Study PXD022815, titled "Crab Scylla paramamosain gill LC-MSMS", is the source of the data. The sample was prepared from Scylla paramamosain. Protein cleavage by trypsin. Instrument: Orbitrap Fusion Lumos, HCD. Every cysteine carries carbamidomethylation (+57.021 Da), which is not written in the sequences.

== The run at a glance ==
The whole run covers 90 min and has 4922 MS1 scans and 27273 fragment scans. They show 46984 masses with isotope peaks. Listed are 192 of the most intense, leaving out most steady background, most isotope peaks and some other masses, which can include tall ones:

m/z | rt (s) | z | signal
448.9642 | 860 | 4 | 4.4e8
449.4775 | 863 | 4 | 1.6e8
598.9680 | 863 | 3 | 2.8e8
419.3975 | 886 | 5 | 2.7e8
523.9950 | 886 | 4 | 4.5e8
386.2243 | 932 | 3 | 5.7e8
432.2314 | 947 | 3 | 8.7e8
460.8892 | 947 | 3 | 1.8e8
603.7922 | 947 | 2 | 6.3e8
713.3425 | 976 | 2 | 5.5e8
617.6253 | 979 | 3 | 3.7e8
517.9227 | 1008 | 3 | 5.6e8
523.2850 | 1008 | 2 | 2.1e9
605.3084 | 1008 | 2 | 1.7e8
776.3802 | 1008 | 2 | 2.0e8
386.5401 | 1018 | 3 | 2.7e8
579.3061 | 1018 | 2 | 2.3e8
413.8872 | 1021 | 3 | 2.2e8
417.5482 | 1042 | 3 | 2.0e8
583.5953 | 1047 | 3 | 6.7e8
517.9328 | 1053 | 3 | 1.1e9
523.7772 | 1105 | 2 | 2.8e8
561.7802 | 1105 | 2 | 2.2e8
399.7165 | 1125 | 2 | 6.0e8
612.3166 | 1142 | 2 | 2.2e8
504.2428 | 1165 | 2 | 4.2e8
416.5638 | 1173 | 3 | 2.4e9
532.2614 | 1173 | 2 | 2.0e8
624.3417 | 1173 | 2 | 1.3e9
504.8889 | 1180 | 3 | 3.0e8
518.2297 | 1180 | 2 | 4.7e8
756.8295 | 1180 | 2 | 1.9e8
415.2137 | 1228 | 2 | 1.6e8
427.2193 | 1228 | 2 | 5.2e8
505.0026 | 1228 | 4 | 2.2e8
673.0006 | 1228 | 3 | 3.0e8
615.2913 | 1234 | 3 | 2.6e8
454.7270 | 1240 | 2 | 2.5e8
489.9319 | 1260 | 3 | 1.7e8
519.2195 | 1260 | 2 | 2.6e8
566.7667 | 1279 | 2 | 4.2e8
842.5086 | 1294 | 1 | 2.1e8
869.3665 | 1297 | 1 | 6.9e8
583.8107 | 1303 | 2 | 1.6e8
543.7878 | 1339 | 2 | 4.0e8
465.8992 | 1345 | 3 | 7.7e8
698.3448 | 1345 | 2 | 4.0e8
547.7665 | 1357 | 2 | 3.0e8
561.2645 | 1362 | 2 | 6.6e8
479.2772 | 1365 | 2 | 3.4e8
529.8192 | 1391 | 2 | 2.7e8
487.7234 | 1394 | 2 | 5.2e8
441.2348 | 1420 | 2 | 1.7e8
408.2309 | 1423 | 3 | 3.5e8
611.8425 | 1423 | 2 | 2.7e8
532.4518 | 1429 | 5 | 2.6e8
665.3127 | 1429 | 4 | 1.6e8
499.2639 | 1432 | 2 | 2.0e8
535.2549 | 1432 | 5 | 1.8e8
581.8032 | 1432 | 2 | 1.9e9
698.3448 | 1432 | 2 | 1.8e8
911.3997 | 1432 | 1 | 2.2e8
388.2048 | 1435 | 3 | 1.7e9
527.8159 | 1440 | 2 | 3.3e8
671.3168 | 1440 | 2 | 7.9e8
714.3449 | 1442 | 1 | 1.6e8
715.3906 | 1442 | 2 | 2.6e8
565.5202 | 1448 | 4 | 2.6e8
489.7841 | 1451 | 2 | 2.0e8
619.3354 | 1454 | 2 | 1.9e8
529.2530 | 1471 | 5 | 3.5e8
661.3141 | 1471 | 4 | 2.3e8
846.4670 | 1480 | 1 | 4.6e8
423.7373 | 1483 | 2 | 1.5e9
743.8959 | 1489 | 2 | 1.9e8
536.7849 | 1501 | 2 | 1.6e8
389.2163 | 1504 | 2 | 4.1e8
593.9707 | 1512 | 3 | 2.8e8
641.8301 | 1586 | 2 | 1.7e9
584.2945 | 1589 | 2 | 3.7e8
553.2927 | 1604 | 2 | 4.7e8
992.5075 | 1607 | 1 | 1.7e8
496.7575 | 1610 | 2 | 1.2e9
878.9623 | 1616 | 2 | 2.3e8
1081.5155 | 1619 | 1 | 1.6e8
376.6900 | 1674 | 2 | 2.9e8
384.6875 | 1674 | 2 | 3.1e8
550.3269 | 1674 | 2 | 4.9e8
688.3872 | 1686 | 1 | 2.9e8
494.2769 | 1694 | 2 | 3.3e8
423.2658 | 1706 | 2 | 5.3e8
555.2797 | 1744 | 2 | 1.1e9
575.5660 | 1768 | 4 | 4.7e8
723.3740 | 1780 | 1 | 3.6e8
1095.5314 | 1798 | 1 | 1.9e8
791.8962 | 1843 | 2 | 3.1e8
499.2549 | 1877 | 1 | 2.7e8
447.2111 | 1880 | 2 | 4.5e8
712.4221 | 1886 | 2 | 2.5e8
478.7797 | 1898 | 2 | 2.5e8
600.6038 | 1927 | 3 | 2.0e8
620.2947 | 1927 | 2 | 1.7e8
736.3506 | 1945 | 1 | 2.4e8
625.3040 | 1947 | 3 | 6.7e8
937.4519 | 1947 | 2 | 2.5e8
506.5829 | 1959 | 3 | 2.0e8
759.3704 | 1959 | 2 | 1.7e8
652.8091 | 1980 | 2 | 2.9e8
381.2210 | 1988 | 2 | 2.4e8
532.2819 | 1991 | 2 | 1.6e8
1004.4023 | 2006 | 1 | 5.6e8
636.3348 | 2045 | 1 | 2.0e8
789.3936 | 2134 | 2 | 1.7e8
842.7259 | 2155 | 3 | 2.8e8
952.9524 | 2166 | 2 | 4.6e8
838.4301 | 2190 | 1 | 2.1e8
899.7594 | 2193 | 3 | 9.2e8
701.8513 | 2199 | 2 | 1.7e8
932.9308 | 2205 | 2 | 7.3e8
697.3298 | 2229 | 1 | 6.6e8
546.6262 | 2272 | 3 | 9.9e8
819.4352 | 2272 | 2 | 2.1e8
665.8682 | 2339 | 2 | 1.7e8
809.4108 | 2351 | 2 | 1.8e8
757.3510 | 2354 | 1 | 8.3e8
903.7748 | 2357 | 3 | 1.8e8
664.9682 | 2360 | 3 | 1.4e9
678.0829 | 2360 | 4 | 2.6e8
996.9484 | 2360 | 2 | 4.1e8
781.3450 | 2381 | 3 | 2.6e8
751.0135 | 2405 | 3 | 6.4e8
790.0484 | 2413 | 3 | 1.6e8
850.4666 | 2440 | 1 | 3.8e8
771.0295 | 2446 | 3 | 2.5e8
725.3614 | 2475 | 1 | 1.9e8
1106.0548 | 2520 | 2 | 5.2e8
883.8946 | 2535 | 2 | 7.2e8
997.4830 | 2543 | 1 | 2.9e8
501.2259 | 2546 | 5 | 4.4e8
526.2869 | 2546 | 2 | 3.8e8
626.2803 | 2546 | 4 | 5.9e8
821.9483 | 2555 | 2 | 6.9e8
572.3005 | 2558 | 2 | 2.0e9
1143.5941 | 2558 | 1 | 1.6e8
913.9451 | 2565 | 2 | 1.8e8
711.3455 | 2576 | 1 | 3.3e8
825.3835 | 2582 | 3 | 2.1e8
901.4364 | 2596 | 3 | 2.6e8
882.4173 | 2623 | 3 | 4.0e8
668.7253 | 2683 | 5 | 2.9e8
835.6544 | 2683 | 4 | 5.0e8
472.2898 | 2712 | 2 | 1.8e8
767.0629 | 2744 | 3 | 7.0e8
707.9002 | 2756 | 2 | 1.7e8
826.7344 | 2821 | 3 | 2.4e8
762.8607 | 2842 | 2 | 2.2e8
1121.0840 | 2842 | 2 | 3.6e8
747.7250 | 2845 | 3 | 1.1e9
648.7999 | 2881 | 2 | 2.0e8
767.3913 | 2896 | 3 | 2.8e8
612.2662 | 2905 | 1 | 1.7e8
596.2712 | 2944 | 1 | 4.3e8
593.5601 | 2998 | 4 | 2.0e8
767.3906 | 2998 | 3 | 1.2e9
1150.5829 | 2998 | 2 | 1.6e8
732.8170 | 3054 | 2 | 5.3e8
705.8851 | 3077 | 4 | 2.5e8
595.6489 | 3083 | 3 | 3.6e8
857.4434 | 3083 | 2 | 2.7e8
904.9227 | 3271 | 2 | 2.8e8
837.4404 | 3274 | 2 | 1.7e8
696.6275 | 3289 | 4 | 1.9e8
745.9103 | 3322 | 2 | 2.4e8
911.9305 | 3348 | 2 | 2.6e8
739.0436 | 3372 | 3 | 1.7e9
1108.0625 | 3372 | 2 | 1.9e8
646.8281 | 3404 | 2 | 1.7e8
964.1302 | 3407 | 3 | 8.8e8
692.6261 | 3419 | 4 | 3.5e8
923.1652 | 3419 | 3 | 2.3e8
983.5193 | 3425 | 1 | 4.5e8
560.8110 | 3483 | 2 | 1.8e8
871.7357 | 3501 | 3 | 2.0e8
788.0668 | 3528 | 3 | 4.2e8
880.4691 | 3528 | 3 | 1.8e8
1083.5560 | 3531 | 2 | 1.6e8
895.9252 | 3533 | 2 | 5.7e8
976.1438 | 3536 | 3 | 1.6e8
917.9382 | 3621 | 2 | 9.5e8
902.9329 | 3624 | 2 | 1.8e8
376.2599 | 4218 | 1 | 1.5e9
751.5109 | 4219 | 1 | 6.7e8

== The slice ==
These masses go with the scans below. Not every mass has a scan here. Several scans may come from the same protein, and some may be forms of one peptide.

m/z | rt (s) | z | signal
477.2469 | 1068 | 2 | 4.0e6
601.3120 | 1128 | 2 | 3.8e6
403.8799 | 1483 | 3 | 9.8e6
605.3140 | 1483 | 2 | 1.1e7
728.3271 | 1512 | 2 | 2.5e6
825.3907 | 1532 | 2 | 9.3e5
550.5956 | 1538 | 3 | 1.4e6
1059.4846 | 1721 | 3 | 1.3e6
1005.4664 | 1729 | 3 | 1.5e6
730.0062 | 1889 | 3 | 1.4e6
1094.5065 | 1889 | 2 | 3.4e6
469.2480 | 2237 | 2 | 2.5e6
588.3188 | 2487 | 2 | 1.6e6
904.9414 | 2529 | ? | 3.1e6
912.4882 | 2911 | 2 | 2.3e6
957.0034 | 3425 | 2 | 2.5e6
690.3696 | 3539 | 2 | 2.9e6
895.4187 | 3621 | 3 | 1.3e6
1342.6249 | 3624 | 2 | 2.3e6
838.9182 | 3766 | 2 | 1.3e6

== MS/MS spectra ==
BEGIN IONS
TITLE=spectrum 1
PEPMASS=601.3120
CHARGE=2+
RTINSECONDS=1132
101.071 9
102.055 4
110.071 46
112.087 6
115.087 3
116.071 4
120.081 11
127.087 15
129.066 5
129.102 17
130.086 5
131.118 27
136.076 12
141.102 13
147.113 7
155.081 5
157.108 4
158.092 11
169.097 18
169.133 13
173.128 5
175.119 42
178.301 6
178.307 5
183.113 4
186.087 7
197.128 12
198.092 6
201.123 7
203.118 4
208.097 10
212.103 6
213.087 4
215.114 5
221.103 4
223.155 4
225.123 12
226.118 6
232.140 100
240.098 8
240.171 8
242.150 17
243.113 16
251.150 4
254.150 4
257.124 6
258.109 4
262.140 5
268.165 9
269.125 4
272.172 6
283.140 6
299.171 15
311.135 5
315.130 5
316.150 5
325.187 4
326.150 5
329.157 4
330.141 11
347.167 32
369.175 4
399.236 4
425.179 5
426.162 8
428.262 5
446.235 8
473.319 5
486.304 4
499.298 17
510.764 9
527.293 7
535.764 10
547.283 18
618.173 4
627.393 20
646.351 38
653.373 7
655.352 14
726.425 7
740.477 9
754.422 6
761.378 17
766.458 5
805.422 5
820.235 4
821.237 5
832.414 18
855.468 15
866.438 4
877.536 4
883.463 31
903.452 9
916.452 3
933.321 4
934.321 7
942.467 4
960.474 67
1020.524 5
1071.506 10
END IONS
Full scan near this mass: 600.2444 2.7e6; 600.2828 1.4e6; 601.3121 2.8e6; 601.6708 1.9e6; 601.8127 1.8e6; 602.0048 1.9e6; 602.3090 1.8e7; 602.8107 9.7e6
Ions assigned:
175.12 y1+ +R
232.14 y2+ +G
347.17 y3+ +N[+0.9840]
446.24 y4+ +V
547.28 y5+ +T
646.35 y6+ +V
761.38 y7+ +D
832.41 y8+ +A
903.45 y9+ +A
960.47 y10+ +G
242.15 b2+ +IQ
299.17 b3+ +G
157.11 y1-H2O+
158.09 y1-NH3+
215.11 y2-NH3+
329.16 y3-H2O+
330.14 y3-NH3+
942.47 y10-H2O+
1071.51 y11-NH3+
535.76 y11-H2O++
225.12 b2-NH3+
129.07 int(GA)
173.13 int(VT-CO)
183.11 int(VT-H2O)
186.09 int(QG)
201.12 int(VT)
257.12 int(QGA)
258.11 int(AAD)
315.13 int(GAAD)
316.15 int(DVT)
101.07 imm Q
112.09 imm R-NH3
Best hit: IQGAADVTVN[+0.9840]GR (confidence 99%)
From: Carboxylic ester hydrolase (O3P69_002067, A0AAW0V6S4)

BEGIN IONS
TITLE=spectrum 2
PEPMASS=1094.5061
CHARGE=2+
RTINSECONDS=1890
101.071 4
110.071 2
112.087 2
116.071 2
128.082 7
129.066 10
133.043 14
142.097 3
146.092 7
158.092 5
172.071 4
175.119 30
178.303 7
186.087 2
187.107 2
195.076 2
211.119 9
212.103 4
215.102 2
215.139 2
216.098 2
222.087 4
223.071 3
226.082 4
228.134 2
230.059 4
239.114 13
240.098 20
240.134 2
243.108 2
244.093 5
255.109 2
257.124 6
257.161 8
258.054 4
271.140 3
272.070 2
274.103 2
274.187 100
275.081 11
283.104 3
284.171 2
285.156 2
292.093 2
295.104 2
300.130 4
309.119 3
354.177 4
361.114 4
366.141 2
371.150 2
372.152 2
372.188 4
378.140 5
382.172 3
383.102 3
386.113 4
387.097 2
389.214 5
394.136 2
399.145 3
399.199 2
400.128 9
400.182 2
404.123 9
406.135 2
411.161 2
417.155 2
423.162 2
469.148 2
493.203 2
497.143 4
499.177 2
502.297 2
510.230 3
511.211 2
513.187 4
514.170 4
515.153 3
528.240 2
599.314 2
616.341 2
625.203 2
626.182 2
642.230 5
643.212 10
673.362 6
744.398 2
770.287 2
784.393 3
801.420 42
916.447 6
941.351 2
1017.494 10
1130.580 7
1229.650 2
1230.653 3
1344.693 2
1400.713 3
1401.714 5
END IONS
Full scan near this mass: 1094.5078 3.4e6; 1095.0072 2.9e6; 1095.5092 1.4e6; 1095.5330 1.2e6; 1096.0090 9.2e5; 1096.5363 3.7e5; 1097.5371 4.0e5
Ions assigned:
175.12 y1+ +R
274.19 y2+ +V
389.21 y3+ +D
502.30 y4+ +L
616.34 y5+ +N
673.36 y6+ +G
744.40 y7+ +A
801.42 y8+ +G
916.45 y9+ +D
1017.49 y10+ +T
1130.58 y11+ +I
1229.65 y12+ +V
1400.71 y14+ +GN
257.12 b2+ +QQ
417.16 b3+ +C
158.09 y1-NH3+
257.16 y2-NH3+
372.19 y3-NH3+
599.31 y5-NH3+
784.39 y8-NH3+
239.11 b2-H2O+
240.10 b2-NH3+
399.15 b3-H2O+
400.13 b3-NH3+
513.19 b4-H2O+
514.17 b4-NH3+
642.23 b5-H2O+
643.21 b5-NH3+
770.29 b6-H2O+
941.35 b8-H2O+
101.07 a1+
129.07 int(GA)
172.07 int(GN)
186.09 int(QG)
187.11 int(DV-CO)
215.10 int(DV)
215.14 int(IT)
216.10 int(NE-CO)
226.08 int(NE-H2O)
228.13 int(NL)
243.11 int(AGN)
244.09 int(NE)
271.14 int(GNV)
274.10 int(TDG)
275.08 int(CN)
285.16 int(GNL)
300.13 int(QGN)
372.15 int(NEQ)
386.11 int(CNE-H2O)
399.20 int(QGNV)
400.18 int(GNLD)
404.12 int(CNE)
112.09 imm R-NH3
133.04 imm C(cam)
1230.65 y12+ M+1
Best hit: QQCNEQGNVITDGAGNLDVR (confidence 99%)
From: Peptidase S1 domain-containing protein (O3P69_016457, A0AAW0TGC7)

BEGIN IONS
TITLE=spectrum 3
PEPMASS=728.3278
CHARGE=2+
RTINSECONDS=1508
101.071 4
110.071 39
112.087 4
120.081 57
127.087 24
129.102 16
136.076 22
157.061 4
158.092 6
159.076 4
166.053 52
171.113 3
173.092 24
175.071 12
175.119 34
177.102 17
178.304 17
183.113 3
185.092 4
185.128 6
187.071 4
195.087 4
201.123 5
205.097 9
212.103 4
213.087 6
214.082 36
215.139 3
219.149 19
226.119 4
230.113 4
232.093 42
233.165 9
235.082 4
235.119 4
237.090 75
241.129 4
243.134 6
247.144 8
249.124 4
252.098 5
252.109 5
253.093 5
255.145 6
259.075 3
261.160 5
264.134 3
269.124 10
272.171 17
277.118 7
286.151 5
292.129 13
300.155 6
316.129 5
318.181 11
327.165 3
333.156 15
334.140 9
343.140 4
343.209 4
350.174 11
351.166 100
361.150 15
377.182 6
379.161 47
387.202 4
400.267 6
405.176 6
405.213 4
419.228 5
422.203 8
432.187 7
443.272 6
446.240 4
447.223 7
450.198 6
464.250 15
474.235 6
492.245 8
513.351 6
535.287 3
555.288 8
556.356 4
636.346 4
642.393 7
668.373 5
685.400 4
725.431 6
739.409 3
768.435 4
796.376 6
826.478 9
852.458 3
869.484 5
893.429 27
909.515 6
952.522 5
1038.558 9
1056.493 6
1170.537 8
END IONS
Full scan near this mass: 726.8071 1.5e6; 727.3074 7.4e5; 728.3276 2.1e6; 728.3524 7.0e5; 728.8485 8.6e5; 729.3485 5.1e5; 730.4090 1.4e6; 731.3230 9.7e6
Ions assigned: no ion series assigned
Best hit: unknown

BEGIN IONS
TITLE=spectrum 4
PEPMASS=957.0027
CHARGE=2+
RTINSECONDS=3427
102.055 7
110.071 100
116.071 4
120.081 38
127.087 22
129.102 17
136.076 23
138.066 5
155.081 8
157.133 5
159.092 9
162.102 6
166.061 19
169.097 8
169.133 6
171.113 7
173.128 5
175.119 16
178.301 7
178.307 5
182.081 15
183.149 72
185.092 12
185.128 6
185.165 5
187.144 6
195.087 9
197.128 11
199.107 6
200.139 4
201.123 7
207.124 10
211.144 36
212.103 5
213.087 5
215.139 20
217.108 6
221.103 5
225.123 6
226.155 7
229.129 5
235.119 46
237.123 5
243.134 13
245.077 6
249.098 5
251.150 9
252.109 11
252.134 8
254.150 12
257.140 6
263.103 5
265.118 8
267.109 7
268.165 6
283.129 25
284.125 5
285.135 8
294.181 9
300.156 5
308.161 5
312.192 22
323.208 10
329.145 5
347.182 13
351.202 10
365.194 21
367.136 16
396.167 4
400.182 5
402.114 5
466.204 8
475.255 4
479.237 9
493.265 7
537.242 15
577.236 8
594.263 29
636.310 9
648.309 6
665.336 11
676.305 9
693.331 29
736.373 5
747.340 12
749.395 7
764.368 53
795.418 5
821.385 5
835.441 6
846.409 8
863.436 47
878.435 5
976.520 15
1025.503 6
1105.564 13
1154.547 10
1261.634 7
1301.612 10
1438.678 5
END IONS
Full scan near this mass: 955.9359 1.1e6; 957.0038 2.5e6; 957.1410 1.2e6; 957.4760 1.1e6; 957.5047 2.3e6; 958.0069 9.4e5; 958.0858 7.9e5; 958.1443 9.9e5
Ions assigned:
182.08 y1+ +Y
283.13 y2+ +T
493.27 y4+ +PI
365.19 b3+ +NLH
479.24 b4+ +N
594.26 b5+ +D
693.33 b6+ +V
764.37 b7+ +A
863.44 b8+ +V
976.52 b9+ +L
1105.56 b10+ +E
265.12 y2-H2O+
475.26 y4-H2O+
347.18 b3-H2O+
577.24 b5-NH3+
676.31 b6-NH3+
747.34 b7-NH3+
846.41 b8-NH3+
200.14 a2+
665.34 a6+
736.37 a7+
835.44 a8+
294.18 int(TPI-H2O)
300.16 int(TTP)
312.19 int(TPI)
329.15 int(NDV)
367.14 int(HND)
400.18 int(NDVA)
466.20 int(HNDV)
102.06 imm E
110.07 imm H
136.08 imm Y
Best hit: NLHNDVAVLELTTPITY (confidence 99%)
From: Peptidase S1 domain-containing protein (O3P69_016457, A0AAW0TGC7)

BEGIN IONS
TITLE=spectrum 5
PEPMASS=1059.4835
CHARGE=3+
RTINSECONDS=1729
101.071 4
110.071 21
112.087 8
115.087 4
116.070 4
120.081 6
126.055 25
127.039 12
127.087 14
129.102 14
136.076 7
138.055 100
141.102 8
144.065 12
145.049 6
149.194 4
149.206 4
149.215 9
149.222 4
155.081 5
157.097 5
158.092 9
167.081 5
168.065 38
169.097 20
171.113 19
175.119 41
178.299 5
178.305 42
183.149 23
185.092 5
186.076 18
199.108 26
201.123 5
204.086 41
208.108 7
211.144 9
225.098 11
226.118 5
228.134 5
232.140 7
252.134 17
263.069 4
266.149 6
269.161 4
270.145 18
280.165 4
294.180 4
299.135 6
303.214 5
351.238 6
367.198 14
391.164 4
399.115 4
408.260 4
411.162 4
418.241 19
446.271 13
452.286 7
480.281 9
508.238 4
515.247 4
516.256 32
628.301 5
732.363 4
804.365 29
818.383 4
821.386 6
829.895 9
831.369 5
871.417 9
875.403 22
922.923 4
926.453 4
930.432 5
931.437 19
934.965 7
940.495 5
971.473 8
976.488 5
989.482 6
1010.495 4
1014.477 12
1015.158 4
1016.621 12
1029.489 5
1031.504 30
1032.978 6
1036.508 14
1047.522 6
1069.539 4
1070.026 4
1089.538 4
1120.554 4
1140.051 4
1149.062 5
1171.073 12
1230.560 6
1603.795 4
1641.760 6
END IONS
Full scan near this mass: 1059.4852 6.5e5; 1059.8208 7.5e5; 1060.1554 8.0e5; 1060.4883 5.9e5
Ions assigned:
175.12 y1+ +R
232.14 y2+ +G
418.24 y4+ +SV
804.37 y7+ +PCE
1031.50 y9+ +AR
516.26 y9++
829.90 y15++
934.97 y17++ +PI
199.11 b2+ +TP
270.15 b3+ +A
367.20 b4+ +P
480.28 b5+ +I
158.09 y1-NH3+
1014.48 y9-NH3+
1230.56 y11-NH3+
1641.76 y15-NH3+
821.39 y15-NH3++
926.45 y17-NH3++
1010.50 y19-NH3++
252.13 b3-H2O+
171.11 a2+
452.29 a5+
138.06 HexNAc fragment
144.07 HexNAc fragment
168.07 HexNAc-2H2O
186.08 HexNAc-H2O
204.09 HexNAc
1069.54 Y0++
1171.07 Y1++
129.10 int(VG-CO)
141.10 int(PA-CO)
157.10 int(VG)
167.08 int(PS-H2O)
169.10 int(PA)
183.15 int(PI-CO)
185.09 int(PS)
211.14 int(PI)
228.13 int(NI)
266.15 int(PAP)
299.14 int(PSN)
112.09 imm R-NH3
Best hit: TPAPIPSNITDARPCESVGR carrying about 1038 Da of N-glycan of unsettled composition (confidence 90%)
From: Peptidase S1 domain-containing protein (O3P69_016457, A0AAW0TGC7)

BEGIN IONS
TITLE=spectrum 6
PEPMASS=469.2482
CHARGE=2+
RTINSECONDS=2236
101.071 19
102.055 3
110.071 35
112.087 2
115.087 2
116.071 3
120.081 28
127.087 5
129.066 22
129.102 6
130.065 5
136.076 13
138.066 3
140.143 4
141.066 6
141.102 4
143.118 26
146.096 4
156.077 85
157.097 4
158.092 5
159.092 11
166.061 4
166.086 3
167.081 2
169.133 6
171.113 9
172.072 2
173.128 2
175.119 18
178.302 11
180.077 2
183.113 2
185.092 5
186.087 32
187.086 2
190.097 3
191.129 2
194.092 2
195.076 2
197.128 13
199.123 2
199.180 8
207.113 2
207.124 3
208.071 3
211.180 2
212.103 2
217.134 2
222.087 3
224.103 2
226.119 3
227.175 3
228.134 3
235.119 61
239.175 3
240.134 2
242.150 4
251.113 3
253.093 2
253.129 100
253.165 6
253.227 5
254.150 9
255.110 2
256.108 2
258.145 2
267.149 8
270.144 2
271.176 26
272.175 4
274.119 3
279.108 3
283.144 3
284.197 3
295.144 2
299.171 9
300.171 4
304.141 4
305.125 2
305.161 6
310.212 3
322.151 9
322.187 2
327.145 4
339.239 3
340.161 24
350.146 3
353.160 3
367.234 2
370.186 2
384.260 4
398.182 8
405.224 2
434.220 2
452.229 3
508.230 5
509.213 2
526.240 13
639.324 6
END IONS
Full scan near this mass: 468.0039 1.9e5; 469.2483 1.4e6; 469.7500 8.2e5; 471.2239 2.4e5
Ions assigned:
156.08 y1+ +H
253.13 y2+ +P
340.16 y3+ +S
526.24 y4+ +W
639.32 y5+ +L
129.07 b2+ +GA
186.09 b3+ +G
299.17 b4+ +L
138.07 y1-H2O+
235.12 y2-H2O+
322.15 y3-H2O+
508.23 y4-H2O+
101.07 a2+
158.09 a3+
271.18 a4+
143.12 int(GL-CO)
157.10 int(SP-CO)
167.08 int(SP-H2O)
171.11 int(GL)
185.09 int(SP)
199.18 int(LL-CO)
227.18 int(LL)
242.15 int(AGL)
256.11 int(WS-H2O)
272.18 int(LW-CO)
274.12 int(WS)
284.20 int(GLL)
300.17 int(LW)
110.07 imm H
159.09 imm W
Best hit: GAGLLWSPH (confidence 99%)
From: Sulfatase N-terminal domain-containing protein (O3P69_000844, A0AAW0USB5)

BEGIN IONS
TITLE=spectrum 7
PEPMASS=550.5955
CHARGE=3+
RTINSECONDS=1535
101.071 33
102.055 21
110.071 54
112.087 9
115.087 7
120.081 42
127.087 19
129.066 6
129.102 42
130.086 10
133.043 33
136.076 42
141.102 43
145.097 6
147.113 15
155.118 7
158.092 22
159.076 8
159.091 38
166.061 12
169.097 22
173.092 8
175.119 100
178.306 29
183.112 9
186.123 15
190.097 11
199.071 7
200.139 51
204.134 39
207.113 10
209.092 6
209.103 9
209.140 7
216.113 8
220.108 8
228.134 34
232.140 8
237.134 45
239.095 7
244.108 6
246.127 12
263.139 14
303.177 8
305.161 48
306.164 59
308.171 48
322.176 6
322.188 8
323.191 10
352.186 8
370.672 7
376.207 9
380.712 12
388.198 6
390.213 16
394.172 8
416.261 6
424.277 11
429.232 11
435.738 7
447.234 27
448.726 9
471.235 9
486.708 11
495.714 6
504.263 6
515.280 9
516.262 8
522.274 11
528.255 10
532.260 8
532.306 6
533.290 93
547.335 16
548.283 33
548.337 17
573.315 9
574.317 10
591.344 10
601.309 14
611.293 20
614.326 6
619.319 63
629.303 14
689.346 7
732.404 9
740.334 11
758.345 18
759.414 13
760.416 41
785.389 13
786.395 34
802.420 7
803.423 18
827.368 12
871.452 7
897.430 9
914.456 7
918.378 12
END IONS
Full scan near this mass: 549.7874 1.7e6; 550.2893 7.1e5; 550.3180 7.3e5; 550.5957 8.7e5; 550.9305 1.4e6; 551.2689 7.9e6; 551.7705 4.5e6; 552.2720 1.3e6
Ions assigned:
147.11 y1+ +K
204.13 y2+ +G
390.21 y3+ +W
447.23 y4+ +G
548.28 y5+ +T
619.32 y6+ +A
732.40 y7+ +I
237.13 b2+ +VH
308.17 b3+ +A
471.24 b4+ +Y
528.26 b5+ +G
629.30 b6+ +T
758.35 b7+ +E
918.38 b8+ +C
129.10 y1-H2O+
130.09 y1-NH3+
186.12 y2-H2O+
601.31 y6-H2O+
611.29 b6-H2O+
740.33 b7-H2O+
370.67 b7-H2O++
209.14 a2+
102.06 imm E
110.07 imm H
133.04 imm C(cam)
136.08 imm Y
159.09 imm W
Best hit: VHAYGTECIATGWGK (confidence 99%)
From: Peptidase S1 domain-containing protein (O3P69_016457, A0AAW0TGC7)

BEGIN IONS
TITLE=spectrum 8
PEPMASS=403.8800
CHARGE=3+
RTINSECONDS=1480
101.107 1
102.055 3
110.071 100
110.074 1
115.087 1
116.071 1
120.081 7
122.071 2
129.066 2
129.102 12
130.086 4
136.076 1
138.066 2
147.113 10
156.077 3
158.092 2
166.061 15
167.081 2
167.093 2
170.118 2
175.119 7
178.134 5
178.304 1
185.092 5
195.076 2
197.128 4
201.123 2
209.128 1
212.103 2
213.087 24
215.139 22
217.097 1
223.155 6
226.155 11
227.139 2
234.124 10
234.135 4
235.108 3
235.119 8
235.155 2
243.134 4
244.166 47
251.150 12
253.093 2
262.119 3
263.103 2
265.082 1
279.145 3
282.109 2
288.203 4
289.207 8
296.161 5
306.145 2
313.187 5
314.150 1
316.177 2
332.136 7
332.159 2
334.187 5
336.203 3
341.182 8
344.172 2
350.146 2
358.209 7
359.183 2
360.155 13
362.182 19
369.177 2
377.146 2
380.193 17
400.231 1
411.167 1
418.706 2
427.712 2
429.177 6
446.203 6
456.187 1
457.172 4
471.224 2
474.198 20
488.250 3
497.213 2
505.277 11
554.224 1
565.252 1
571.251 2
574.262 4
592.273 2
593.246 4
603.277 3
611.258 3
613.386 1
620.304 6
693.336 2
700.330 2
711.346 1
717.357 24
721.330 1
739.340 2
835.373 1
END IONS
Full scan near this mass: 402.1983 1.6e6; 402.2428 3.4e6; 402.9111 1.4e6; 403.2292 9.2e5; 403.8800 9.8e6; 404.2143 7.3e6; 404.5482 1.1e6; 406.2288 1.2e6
Ions assigned:
147.11 y1+ +K
244.17 y2+ +P
358.21 y3+ +N
505.28 y4+ +F
620.30 y5+ +D
717.36 y6+ +P
359.18 y6++
427.71 y7++ +H
243.13 b2+ +IE
129.10 y1-H2O+
130.09 y1-NH3+
226.16 y2-H2O+
227.14 y2-NH3+
341.18 y3-NH3+
488.25 y4-NH3+
603.28 y5-NH3+
700.33 y6-NH3+
418.71 y7-H2O++
215.14 a2+
185.09 int(PD-CO)
212.10 int(NP)
213.09 int(PD)
223.16 int(IH-CO)
234.12 int(FN-CO)
235.11 int(DF-CO)
235.12 int(HP)
251.15 int(IH)
262.12 int(FN)
263.10 int(DF)
350.15 int(HPD)
360.16 int(PDF)
362.18 int(EIH-H2O)
377.15 int(DFN)
380.19 int(EIH)
474.20 int(PDFN)
497.21 int(HPDF)
571.25 int(PDFNP)
101.11 imm K
102.06 imm E
110.07 imm H
120.08 imm F
Best hit: IEIHPDFNPK (confidence 99%)
From: Peptidase S1 domain-containing protein (O3P69_016457, A0AAW0TGC7)

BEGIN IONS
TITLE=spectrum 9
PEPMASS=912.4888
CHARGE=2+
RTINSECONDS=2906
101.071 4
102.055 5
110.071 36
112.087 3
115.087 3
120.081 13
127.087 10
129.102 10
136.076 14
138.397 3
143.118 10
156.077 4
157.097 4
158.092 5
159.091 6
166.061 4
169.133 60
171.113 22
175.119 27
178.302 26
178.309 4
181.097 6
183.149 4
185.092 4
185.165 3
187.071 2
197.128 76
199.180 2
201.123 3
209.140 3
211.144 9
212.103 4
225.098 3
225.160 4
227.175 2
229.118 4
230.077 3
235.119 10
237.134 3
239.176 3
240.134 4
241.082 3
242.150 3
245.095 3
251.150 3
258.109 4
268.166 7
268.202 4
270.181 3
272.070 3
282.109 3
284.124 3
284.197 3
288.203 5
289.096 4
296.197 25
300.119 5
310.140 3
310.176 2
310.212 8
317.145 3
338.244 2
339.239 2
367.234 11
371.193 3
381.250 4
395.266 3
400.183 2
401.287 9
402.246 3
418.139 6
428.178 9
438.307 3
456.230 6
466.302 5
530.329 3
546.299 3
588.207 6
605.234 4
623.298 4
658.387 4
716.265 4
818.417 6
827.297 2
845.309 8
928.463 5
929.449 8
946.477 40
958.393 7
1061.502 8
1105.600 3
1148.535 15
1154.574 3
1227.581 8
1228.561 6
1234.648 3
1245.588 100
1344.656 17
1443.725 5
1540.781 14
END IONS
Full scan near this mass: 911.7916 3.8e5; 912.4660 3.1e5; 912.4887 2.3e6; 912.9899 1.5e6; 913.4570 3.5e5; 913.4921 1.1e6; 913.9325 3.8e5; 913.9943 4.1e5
Ions assigned:
175.12 y1+ +R
288.20 y2+ +L
401.29 y3+ +L
530.33 y4+ +E
658.39 y5+ +Q
818.42 y6+ +C
946.48 y7+ +Q
1061.50 y8+ +D
1148.54 y9+ +S
1245.59 y10+ +P
623.30 y10++
1344.66 y11+ +V
1443.73 y12+ +V
1540.78 y13+ +P
171.11 b2+ +VA
284.20 b3+ +L
381.25 b4+ +P
158.09 y1-NH3+
928.46 y7-H2O+
929.45 y7-NH3+
1227.58 y10-H2O+
1228.56 y10-NH3+
143.12 a2+
282.11 int(PSD-H2O)
296.20 int(PVV)
300.12 int(PSD)
310.21 int(LPV)
371.19 int(QEL)
418.14 int(CQE)
428.18 int(PSDQ)
588.21 int(PSDQC)
716.27 int(PSDQCQ)
101.07 imm Q
102.06 imm E
112.09 imm R-NH3
Best hit: VALPVVPSDQCQELLR (confidence 99%)
From: Peptidase S1 domain-containing protein (O3P69_016457, A0AAW0TGC7)

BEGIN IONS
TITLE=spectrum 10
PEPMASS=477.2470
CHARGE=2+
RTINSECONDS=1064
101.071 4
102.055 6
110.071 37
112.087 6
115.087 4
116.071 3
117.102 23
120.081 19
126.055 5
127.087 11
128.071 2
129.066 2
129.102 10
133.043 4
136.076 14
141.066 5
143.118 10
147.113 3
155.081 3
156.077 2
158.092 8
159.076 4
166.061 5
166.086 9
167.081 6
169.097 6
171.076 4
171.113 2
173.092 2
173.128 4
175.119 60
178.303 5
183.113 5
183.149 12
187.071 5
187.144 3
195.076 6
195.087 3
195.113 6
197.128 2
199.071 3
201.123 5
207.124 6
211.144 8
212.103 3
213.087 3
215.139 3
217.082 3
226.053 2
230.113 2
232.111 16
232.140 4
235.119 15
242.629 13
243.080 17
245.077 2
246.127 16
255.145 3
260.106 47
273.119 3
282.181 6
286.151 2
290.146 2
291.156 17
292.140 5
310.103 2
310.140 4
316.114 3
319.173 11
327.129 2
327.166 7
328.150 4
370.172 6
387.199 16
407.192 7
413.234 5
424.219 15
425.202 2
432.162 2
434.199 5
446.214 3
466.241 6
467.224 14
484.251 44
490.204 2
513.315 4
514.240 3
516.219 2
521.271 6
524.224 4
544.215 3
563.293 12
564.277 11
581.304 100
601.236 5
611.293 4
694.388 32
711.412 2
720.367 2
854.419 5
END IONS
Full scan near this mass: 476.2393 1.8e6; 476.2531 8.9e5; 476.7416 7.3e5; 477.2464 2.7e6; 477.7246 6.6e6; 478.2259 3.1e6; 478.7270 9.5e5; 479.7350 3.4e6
Ions assigned:
175.12 y1+ +R
290.15 y2+ +D
387.20 y3+ +P
484.25 y4+ +P
242.63 y4++
581.30 y5+ +P
291.16 y5++
694.39 y6+ +L
854.42 y7+ +C
260.11 b2+ +VC
158.09 y1-NH3+
273.12 y2-NH3+
370.17 y3-NH3+
466.24 y4-H2O+
467.22 y4-NH3+
563.29 y5-H2O+
564.28 y5-NH3+
232.11 a2+
183.15 int(LP-CO)
195.11 int(PP)
211.14 int(LP)
213.09 int(PD)
310.14 int(PPD)
407.19 int(PPPD)
112.09 imm R-NH3
133.04 imm C(cam)
Best hit: VCLPPPDR (confidence 99%)
From: Peptidase S1 domain-containing protein (O3P69_016457, A0AAW0TGC7)

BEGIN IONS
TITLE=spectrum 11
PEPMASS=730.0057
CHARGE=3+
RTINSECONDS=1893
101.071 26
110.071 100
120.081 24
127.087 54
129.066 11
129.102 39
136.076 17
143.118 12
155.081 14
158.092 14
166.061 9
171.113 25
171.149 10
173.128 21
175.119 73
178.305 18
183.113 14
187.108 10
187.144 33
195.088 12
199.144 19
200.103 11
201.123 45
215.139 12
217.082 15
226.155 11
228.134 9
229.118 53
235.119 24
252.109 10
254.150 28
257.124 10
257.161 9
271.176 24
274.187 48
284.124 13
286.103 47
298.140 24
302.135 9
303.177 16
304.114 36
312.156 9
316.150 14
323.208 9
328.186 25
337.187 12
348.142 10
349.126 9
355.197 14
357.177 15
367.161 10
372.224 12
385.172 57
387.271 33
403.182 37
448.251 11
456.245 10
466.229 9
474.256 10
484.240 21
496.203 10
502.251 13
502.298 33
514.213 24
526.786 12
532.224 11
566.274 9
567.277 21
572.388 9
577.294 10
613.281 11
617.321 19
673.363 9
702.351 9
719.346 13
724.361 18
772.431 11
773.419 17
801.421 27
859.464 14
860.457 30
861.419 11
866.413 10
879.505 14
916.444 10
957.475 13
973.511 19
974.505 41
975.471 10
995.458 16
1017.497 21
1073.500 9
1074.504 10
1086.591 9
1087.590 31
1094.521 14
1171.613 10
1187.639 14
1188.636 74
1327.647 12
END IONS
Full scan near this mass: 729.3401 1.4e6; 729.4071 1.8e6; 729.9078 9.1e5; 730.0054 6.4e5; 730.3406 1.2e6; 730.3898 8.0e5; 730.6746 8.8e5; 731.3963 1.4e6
Same neutral mass as scan 2, in a different charge state and at about the same time. Recurring here: that scan's b2+, y1+, y2+, y4+, y6+, y8+, y9+ and y10+.
Ions assigned:
175.12 y1+ +R
274.19 y2+ +V
502.30 y4+ +LD
673.36 y6+ +GN
337.19 y6++
801.42 y8+ +GA
916.44 y9+ +D
1017.50 y10+ +T
257.12 b2+ +QQ
158.09 y1-NH3+
257.16 y2-NH3+
101.07 a1+
Best hit: QQCNEQGNVITDGAGNLDVR (confidence 90%)
From: Peptidase S1 domain-containing protein (O3P69_016457, A0AAW0TGC7)

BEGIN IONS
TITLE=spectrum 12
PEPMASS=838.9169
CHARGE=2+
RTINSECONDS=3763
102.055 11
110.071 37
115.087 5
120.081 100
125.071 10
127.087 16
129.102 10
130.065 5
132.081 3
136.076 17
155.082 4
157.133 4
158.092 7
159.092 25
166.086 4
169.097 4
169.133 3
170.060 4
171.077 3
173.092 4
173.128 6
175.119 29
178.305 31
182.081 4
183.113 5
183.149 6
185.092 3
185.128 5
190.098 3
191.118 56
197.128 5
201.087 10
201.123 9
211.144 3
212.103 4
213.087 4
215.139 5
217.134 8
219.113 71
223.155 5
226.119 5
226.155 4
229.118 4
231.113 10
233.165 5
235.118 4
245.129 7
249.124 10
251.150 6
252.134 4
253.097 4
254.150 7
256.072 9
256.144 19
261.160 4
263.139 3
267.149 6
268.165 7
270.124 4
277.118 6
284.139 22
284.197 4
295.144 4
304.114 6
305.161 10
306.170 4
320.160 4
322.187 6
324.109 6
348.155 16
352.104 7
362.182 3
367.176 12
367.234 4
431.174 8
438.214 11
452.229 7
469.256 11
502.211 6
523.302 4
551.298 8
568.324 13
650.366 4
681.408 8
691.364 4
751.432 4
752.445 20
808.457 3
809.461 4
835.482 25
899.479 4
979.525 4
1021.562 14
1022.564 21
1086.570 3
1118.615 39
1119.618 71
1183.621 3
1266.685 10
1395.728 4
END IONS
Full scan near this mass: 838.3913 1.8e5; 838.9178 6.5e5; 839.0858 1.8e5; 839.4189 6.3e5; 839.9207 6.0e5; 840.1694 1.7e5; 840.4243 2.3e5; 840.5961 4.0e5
Ions assigned:
175.12 y1+ +R
322.19 y2+ +F
469.26 y3+ +F
568.32 y4+ +V
681.41 y5+ +I
752.45 y6+ +A
899.48 y7+ +M[+15.9949]
219.11 b2+ +FA
348.16 b3+ +E
158.09 y1-NH3+
305.16 y2-NH3+
452.23 y3-NH3+
551.30 y4-NH3+
835.48 y7-CH4SO+
1021.56 y8-CH4SO+
1118.62 y9-CH4SO+
191.12 a2+
320.16 a3+
284.20 int(AIV)
431.17 int(PWM[+15.9949])
502.21 int(PWM[+15.9949]A)
102.06 imm E
120.08 imm F
159.09 imm W
Best hit: FAEFPWM[+15.9949]AIVFFR (confidence 99%)
From: Peptidase S1 domain-containing protein (O3P69_016457, A0AAW0TGC7)

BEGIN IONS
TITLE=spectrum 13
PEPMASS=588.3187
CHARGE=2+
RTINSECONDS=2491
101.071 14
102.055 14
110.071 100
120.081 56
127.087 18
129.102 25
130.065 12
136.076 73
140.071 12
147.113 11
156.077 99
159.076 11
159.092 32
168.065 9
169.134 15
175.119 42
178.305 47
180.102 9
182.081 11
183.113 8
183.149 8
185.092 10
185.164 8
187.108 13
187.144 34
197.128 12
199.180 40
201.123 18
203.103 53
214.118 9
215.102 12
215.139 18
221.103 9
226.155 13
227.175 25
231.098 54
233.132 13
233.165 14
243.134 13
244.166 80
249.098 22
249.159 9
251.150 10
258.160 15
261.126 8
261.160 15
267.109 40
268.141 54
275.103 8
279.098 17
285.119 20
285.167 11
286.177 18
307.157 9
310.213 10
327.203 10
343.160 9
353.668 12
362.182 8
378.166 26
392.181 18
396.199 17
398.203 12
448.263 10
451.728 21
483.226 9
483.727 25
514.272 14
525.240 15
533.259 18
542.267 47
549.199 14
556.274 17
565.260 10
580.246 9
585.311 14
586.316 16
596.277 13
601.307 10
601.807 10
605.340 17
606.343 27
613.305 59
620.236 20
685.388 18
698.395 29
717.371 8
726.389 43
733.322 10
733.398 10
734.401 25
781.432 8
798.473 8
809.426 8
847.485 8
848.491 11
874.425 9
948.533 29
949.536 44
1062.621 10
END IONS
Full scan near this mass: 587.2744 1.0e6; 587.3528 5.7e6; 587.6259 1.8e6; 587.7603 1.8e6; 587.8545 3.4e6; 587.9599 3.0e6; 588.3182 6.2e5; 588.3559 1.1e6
Ions assigned:
147.11 y1+ +K
244.17 y2+ +P
586.32 y5+ +NID
685.39 y6+ +V
798.47 y7+ +L
231.10 b2+ +TE
378.17 b3+ +F
129.10 y1-H2O+
226.16 y2-H2O+
203.10 a2+
102.06 imm E
120.08 imm F
Best hit: TEFLVNIDPK (confidence 99%)
From: Sulfatase N-terminal domain-containing protein (O3P69_000844, A0AAW0USB5)

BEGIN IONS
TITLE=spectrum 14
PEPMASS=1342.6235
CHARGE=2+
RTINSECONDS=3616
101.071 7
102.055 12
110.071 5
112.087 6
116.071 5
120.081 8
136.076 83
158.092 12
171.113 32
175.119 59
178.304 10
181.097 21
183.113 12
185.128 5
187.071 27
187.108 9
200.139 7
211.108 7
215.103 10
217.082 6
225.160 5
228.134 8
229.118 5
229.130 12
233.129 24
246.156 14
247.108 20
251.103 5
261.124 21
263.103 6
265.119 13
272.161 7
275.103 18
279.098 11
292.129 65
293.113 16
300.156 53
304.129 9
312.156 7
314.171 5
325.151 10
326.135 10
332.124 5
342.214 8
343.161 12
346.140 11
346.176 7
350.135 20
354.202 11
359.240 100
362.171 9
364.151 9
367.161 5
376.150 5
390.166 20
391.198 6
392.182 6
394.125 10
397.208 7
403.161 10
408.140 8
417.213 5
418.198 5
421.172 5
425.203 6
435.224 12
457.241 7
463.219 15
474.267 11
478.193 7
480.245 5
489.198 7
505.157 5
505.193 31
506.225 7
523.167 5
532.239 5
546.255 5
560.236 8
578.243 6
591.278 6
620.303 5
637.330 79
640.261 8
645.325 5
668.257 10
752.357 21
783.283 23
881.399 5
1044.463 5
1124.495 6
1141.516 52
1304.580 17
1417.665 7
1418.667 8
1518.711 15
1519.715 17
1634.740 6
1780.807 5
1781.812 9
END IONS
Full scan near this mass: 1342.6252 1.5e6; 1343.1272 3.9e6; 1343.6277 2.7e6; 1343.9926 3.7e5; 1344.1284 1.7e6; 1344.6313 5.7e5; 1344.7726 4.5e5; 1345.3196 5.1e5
Ions assigned:
175.12 y1+ +R
246.16 y2+ +A
359.24 y3+ +L
474.27 y4+ +D
637.33 y5+ +Y
752.36 y6+ +D
881.40 y7+ +E
1044.46 y8+ +Y
1141.52 y9+ +P
1304.58 y10+ +Y
1417.67 y11+ +L
1518.71 y12+ +T
1780.81 y14+ +FD
171.11 b2+ +LG
300.16 b3+ +E
463.22 b4+ +Y
591.28 b5+ +Q
158.09 y1-NH3+
229.13 y2-NH3+
342.21 y3-NH3+
457.24 y4-NH3+
620.30 y5-NH3+
1124.50 y9-NH3+
272.16 a3+
435.22 a4+
185.13 int(LA)
187.07 int(GE)
187.11 int(VD-CO)
200.14 int(QV-CO)
215.10 int(VD)
217.08 int(DT)
228.13 int(QV)
229.12 int(DL)
233.13 int(YP-CO)
251.10 int(DY-CO)
261.12 int(YP)
263.10 int(FD)
265.12 int(EY-CO)
275.10 int(EY-H2O)
279.10 int(DY)
292.13 int(YQ)
293.11 int(EY)
314.17 int(VDV)
332.12 int(GEY-H2O)
343.16 int(QVD)
346.14 int(FDT-H2O)
350.14 int(GEY)
362.17 int(DVF)
364.15 int(FDT)
390.17 int(PYE)
391.20 int(YQV)
392.18 int(YDL)
394.13 int(DYD)
403.16 int(EYQ-H2O)
408.14 int(YED)
421.17 int(EYQ)
478.19 int(GEYQ)
505.19 int(PYED)
506.23 int(YQVD)
523.17 int(EDYD)
668.26 int(PYEDY)
783.28 int(PYEDYD)
101.07 imm Q
102.06 imm E
112.09 imm R-NH3
120.08 imm F
136.08 imm Y
1418.67 y11+ M+1
1519.72 y12+ M+1
1781.81 y14+ M+1
Best hit: LGEYQVDVFDTLYPYEDYDLAR (confidence 99%)
From: Peptidase S1 domain-containing protein (O3P69_016457, A0AAW0TGC7)

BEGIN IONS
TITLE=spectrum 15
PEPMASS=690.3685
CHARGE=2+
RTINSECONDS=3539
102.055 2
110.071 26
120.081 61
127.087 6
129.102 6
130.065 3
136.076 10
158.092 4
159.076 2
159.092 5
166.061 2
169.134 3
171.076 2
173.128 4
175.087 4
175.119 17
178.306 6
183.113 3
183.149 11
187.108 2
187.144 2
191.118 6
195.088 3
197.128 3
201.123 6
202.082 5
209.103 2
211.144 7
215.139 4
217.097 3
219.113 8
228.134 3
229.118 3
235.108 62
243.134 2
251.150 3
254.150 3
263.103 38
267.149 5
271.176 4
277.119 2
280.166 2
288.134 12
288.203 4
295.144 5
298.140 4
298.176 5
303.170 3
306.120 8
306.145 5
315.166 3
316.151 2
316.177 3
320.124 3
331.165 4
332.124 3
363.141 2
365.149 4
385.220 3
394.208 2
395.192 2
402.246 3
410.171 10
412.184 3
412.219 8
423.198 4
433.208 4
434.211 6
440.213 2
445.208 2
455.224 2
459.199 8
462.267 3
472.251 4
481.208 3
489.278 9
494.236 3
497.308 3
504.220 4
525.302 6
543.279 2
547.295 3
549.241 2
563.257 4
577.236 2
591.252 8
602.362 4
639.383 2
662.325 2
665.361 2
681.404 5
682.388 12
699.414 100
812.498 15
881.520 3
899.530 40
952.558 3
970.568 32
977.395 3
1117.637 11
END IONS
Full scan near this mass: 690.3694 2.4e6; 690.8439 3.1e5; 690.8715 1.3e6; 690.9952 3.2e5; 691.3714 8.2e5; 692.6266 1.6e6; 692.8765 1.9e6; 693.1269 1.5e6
Ions assigned:
175.12 y1+ +R
288.20 y2+ +L
402.25 y3+ +N
489.28 y4+ +S
602.36 y5+ +I
699.41 y6+ +P
812.50 y7+ +L
899.53 y8+ +S
970.57 y9+ +A
1117.64 y10+ +F
263.10 b2+ +DF
410.17 b3+ +F
481.21 b4+ +A
158.09 y1-NH3+
271.18 y2-NH3+
385.22 y3-NH3+
472.25 y4-NH3+
681.40 y6-H2O+
682.39 y6-NH3+
881.52 y8-H2O+
952.56 y9-H2O+
235.11 a2+
159.08 int(AS)
173.13 int(SL-CO)
183.11 int(SL-H2O)
183.15 int(LP-CO)
191.12 int(FA-CO)
201.12 int(SL)
202.08 int(SN)
211.14 int(LP)
219.11 int(FA)
228.13 int(NL)
267.15 int(FF-CO)
280.17 int(SLP-H2O)
288.13 int(FAS-H2O)
295.14 int(FF)
298.18 int(SLP)
306.15 int(FAS)
315.17 int(ISN)
412.22 int(PISN)
525.30 int(PISNL)
120.08 imm F
Best hit: DFFASLPISNLR (confidence 99%)
From: Carboxylic ester hydrolase (O3P69_002067, A0AAW0V6S4)

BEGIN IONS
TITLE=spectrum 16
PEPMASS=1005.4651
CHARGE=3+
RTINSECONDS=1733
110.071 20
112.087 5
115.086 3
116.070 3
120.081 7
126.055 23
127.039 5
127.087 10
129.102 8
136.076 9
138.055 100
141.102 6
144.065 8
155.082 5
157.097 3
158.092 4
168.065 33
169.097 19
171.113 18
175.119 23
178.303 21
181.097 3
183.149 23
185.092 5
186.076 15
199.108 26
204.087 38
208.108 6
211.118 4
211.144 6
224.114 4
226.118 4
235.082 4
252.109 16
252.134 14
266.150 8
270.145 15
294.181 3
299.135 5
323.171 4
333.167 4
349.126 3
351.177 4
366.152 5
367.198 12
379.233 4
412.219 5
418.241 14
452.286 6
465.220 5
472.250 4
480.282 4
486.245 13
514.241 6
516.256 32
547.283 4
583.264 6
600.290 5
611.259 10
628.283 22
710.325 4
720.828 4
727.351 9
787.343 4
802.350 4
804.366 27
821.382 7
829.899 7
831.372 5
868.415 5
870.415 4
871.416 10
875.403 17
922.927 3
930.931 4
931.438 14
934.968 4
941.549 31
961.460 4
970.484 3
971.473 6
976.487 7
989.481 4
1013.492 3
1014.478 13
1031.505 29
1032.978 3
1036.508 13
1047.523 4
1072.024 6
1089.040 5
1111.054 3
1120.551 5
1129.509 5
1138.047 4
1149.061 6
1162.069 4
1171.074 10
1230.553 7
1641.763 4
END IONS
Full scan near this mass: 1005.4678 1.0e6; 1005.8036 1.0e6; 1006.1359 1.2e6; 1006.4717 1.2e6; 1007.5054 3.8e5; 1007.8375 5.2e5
Ions assigned: no ion series assigned
Best hit: no confident match

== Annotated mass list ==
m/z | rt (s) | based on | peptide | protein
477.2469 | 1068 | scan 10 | VCLPPPDR | Peptidase S1 domain-containing protein (A0AAW0TGC7)
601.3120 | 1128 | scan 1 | IQGAADVTVN[+0.9840]GR | Carboxylic ester hydrolase (A0AAW0V6S4)
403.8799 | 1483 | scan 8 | IEIHPDFNPK | Peptidase S1 domain-containing protein (A0AAW0TGC7)
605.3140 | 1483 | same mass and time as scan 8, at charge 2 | IEIHPDFNPK | Peptidase S1 domain-containing protein (A0AAW0TGC7)
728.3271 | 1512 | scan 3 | not assigned | -
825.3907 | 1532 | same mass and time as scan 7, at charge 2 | VHAYGTECIATGWGK | Peptidase S1 domain-containing protein (A0AAW0TGC7)
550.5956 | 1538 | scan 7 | VHAYGTECIATGWGK | Peptidase S1 domain-containing protein (A0AAW0TGC7)
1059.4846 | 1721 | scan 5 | TPAPIPSNITDARPCESVGR plus an N-glycan near 1038 Da; its composition is open | Peptidase S1 domain-containing protein (A0AAW0TGC7)
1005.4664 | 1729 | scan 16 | not assigned | -
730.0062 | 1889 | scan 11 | QQCNEQGNVITDGAGNLDVR | Peptidase S1 domain-containing protein (A0AAW0TGC7)
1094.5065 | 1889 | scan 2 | QQCNEQGNVITDGAGNLDVR | Peptidase S1 domain-containing protein (A0AAW0TGC7)
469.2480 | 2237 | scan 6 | GAGLLWSPH | Sulfatase N-terminal domain-containing protein (A0AAW0USB5)
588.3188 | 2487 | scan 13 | TEFLVNIDPK | Sulfatase N-terminal domain-containing protein (A0AAW0USB5)
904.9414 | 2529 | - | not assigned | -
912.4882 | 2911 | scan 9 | VALPVVPSDQCQELLR | Peptidase S1 domain-containing protein (A0AAW0TGC7)
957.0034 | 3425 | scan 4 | NLHNDVAVLELTTPITY | Peptidase S1 domain-containing protein (A0AAW0TGC7)
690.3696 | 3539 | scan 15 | DFFASLPISNLR | Carboxylic ester hydrolase (A0AAW0V6S4)
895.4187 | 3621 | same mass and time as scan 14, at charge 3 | LGEYQVDVFDTLYPYEDYDLAR | Peptidase S1 domain-containing protein (A0AAW0TGC7)
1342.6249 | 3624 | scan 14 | LGEYQVDVFDTLYPYEDYDLAR | Peptidase S1 domain-containing protein (A0AAW0TGC7)
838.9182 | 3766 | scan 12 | FAEFPWM[+15.9949]AIVFFR | Peptidase S1 domain-containing protein (A0AAW0TGC7)

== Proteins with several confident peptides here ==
- Scans 1 and 15: 2 peptides of Carboxylic ester hydrolase (O3P69_002067, A0AAW0V6S4). These scans cover residues 30-41 and 544-555 of its 584 residues.
- Scans 2, 4, 5, 7, 8, 9, 10, 11, 12 and 14: 9 peptides of Peptidase S1 domain-containing protein (O3P69_016457, A0AAW0TGC7). These scans cover residues 138-157, 289-308, 512-524, 559-607, 614-636 and 651-666 of its 762 residues.
- Scans 6 and 13: 2 peptides of Sulfatase N-terminal domain-containing protein (O3P69_000844, A0AAW0USB5). These scans cover residues 339-347 and 400-409 of its 598 residues.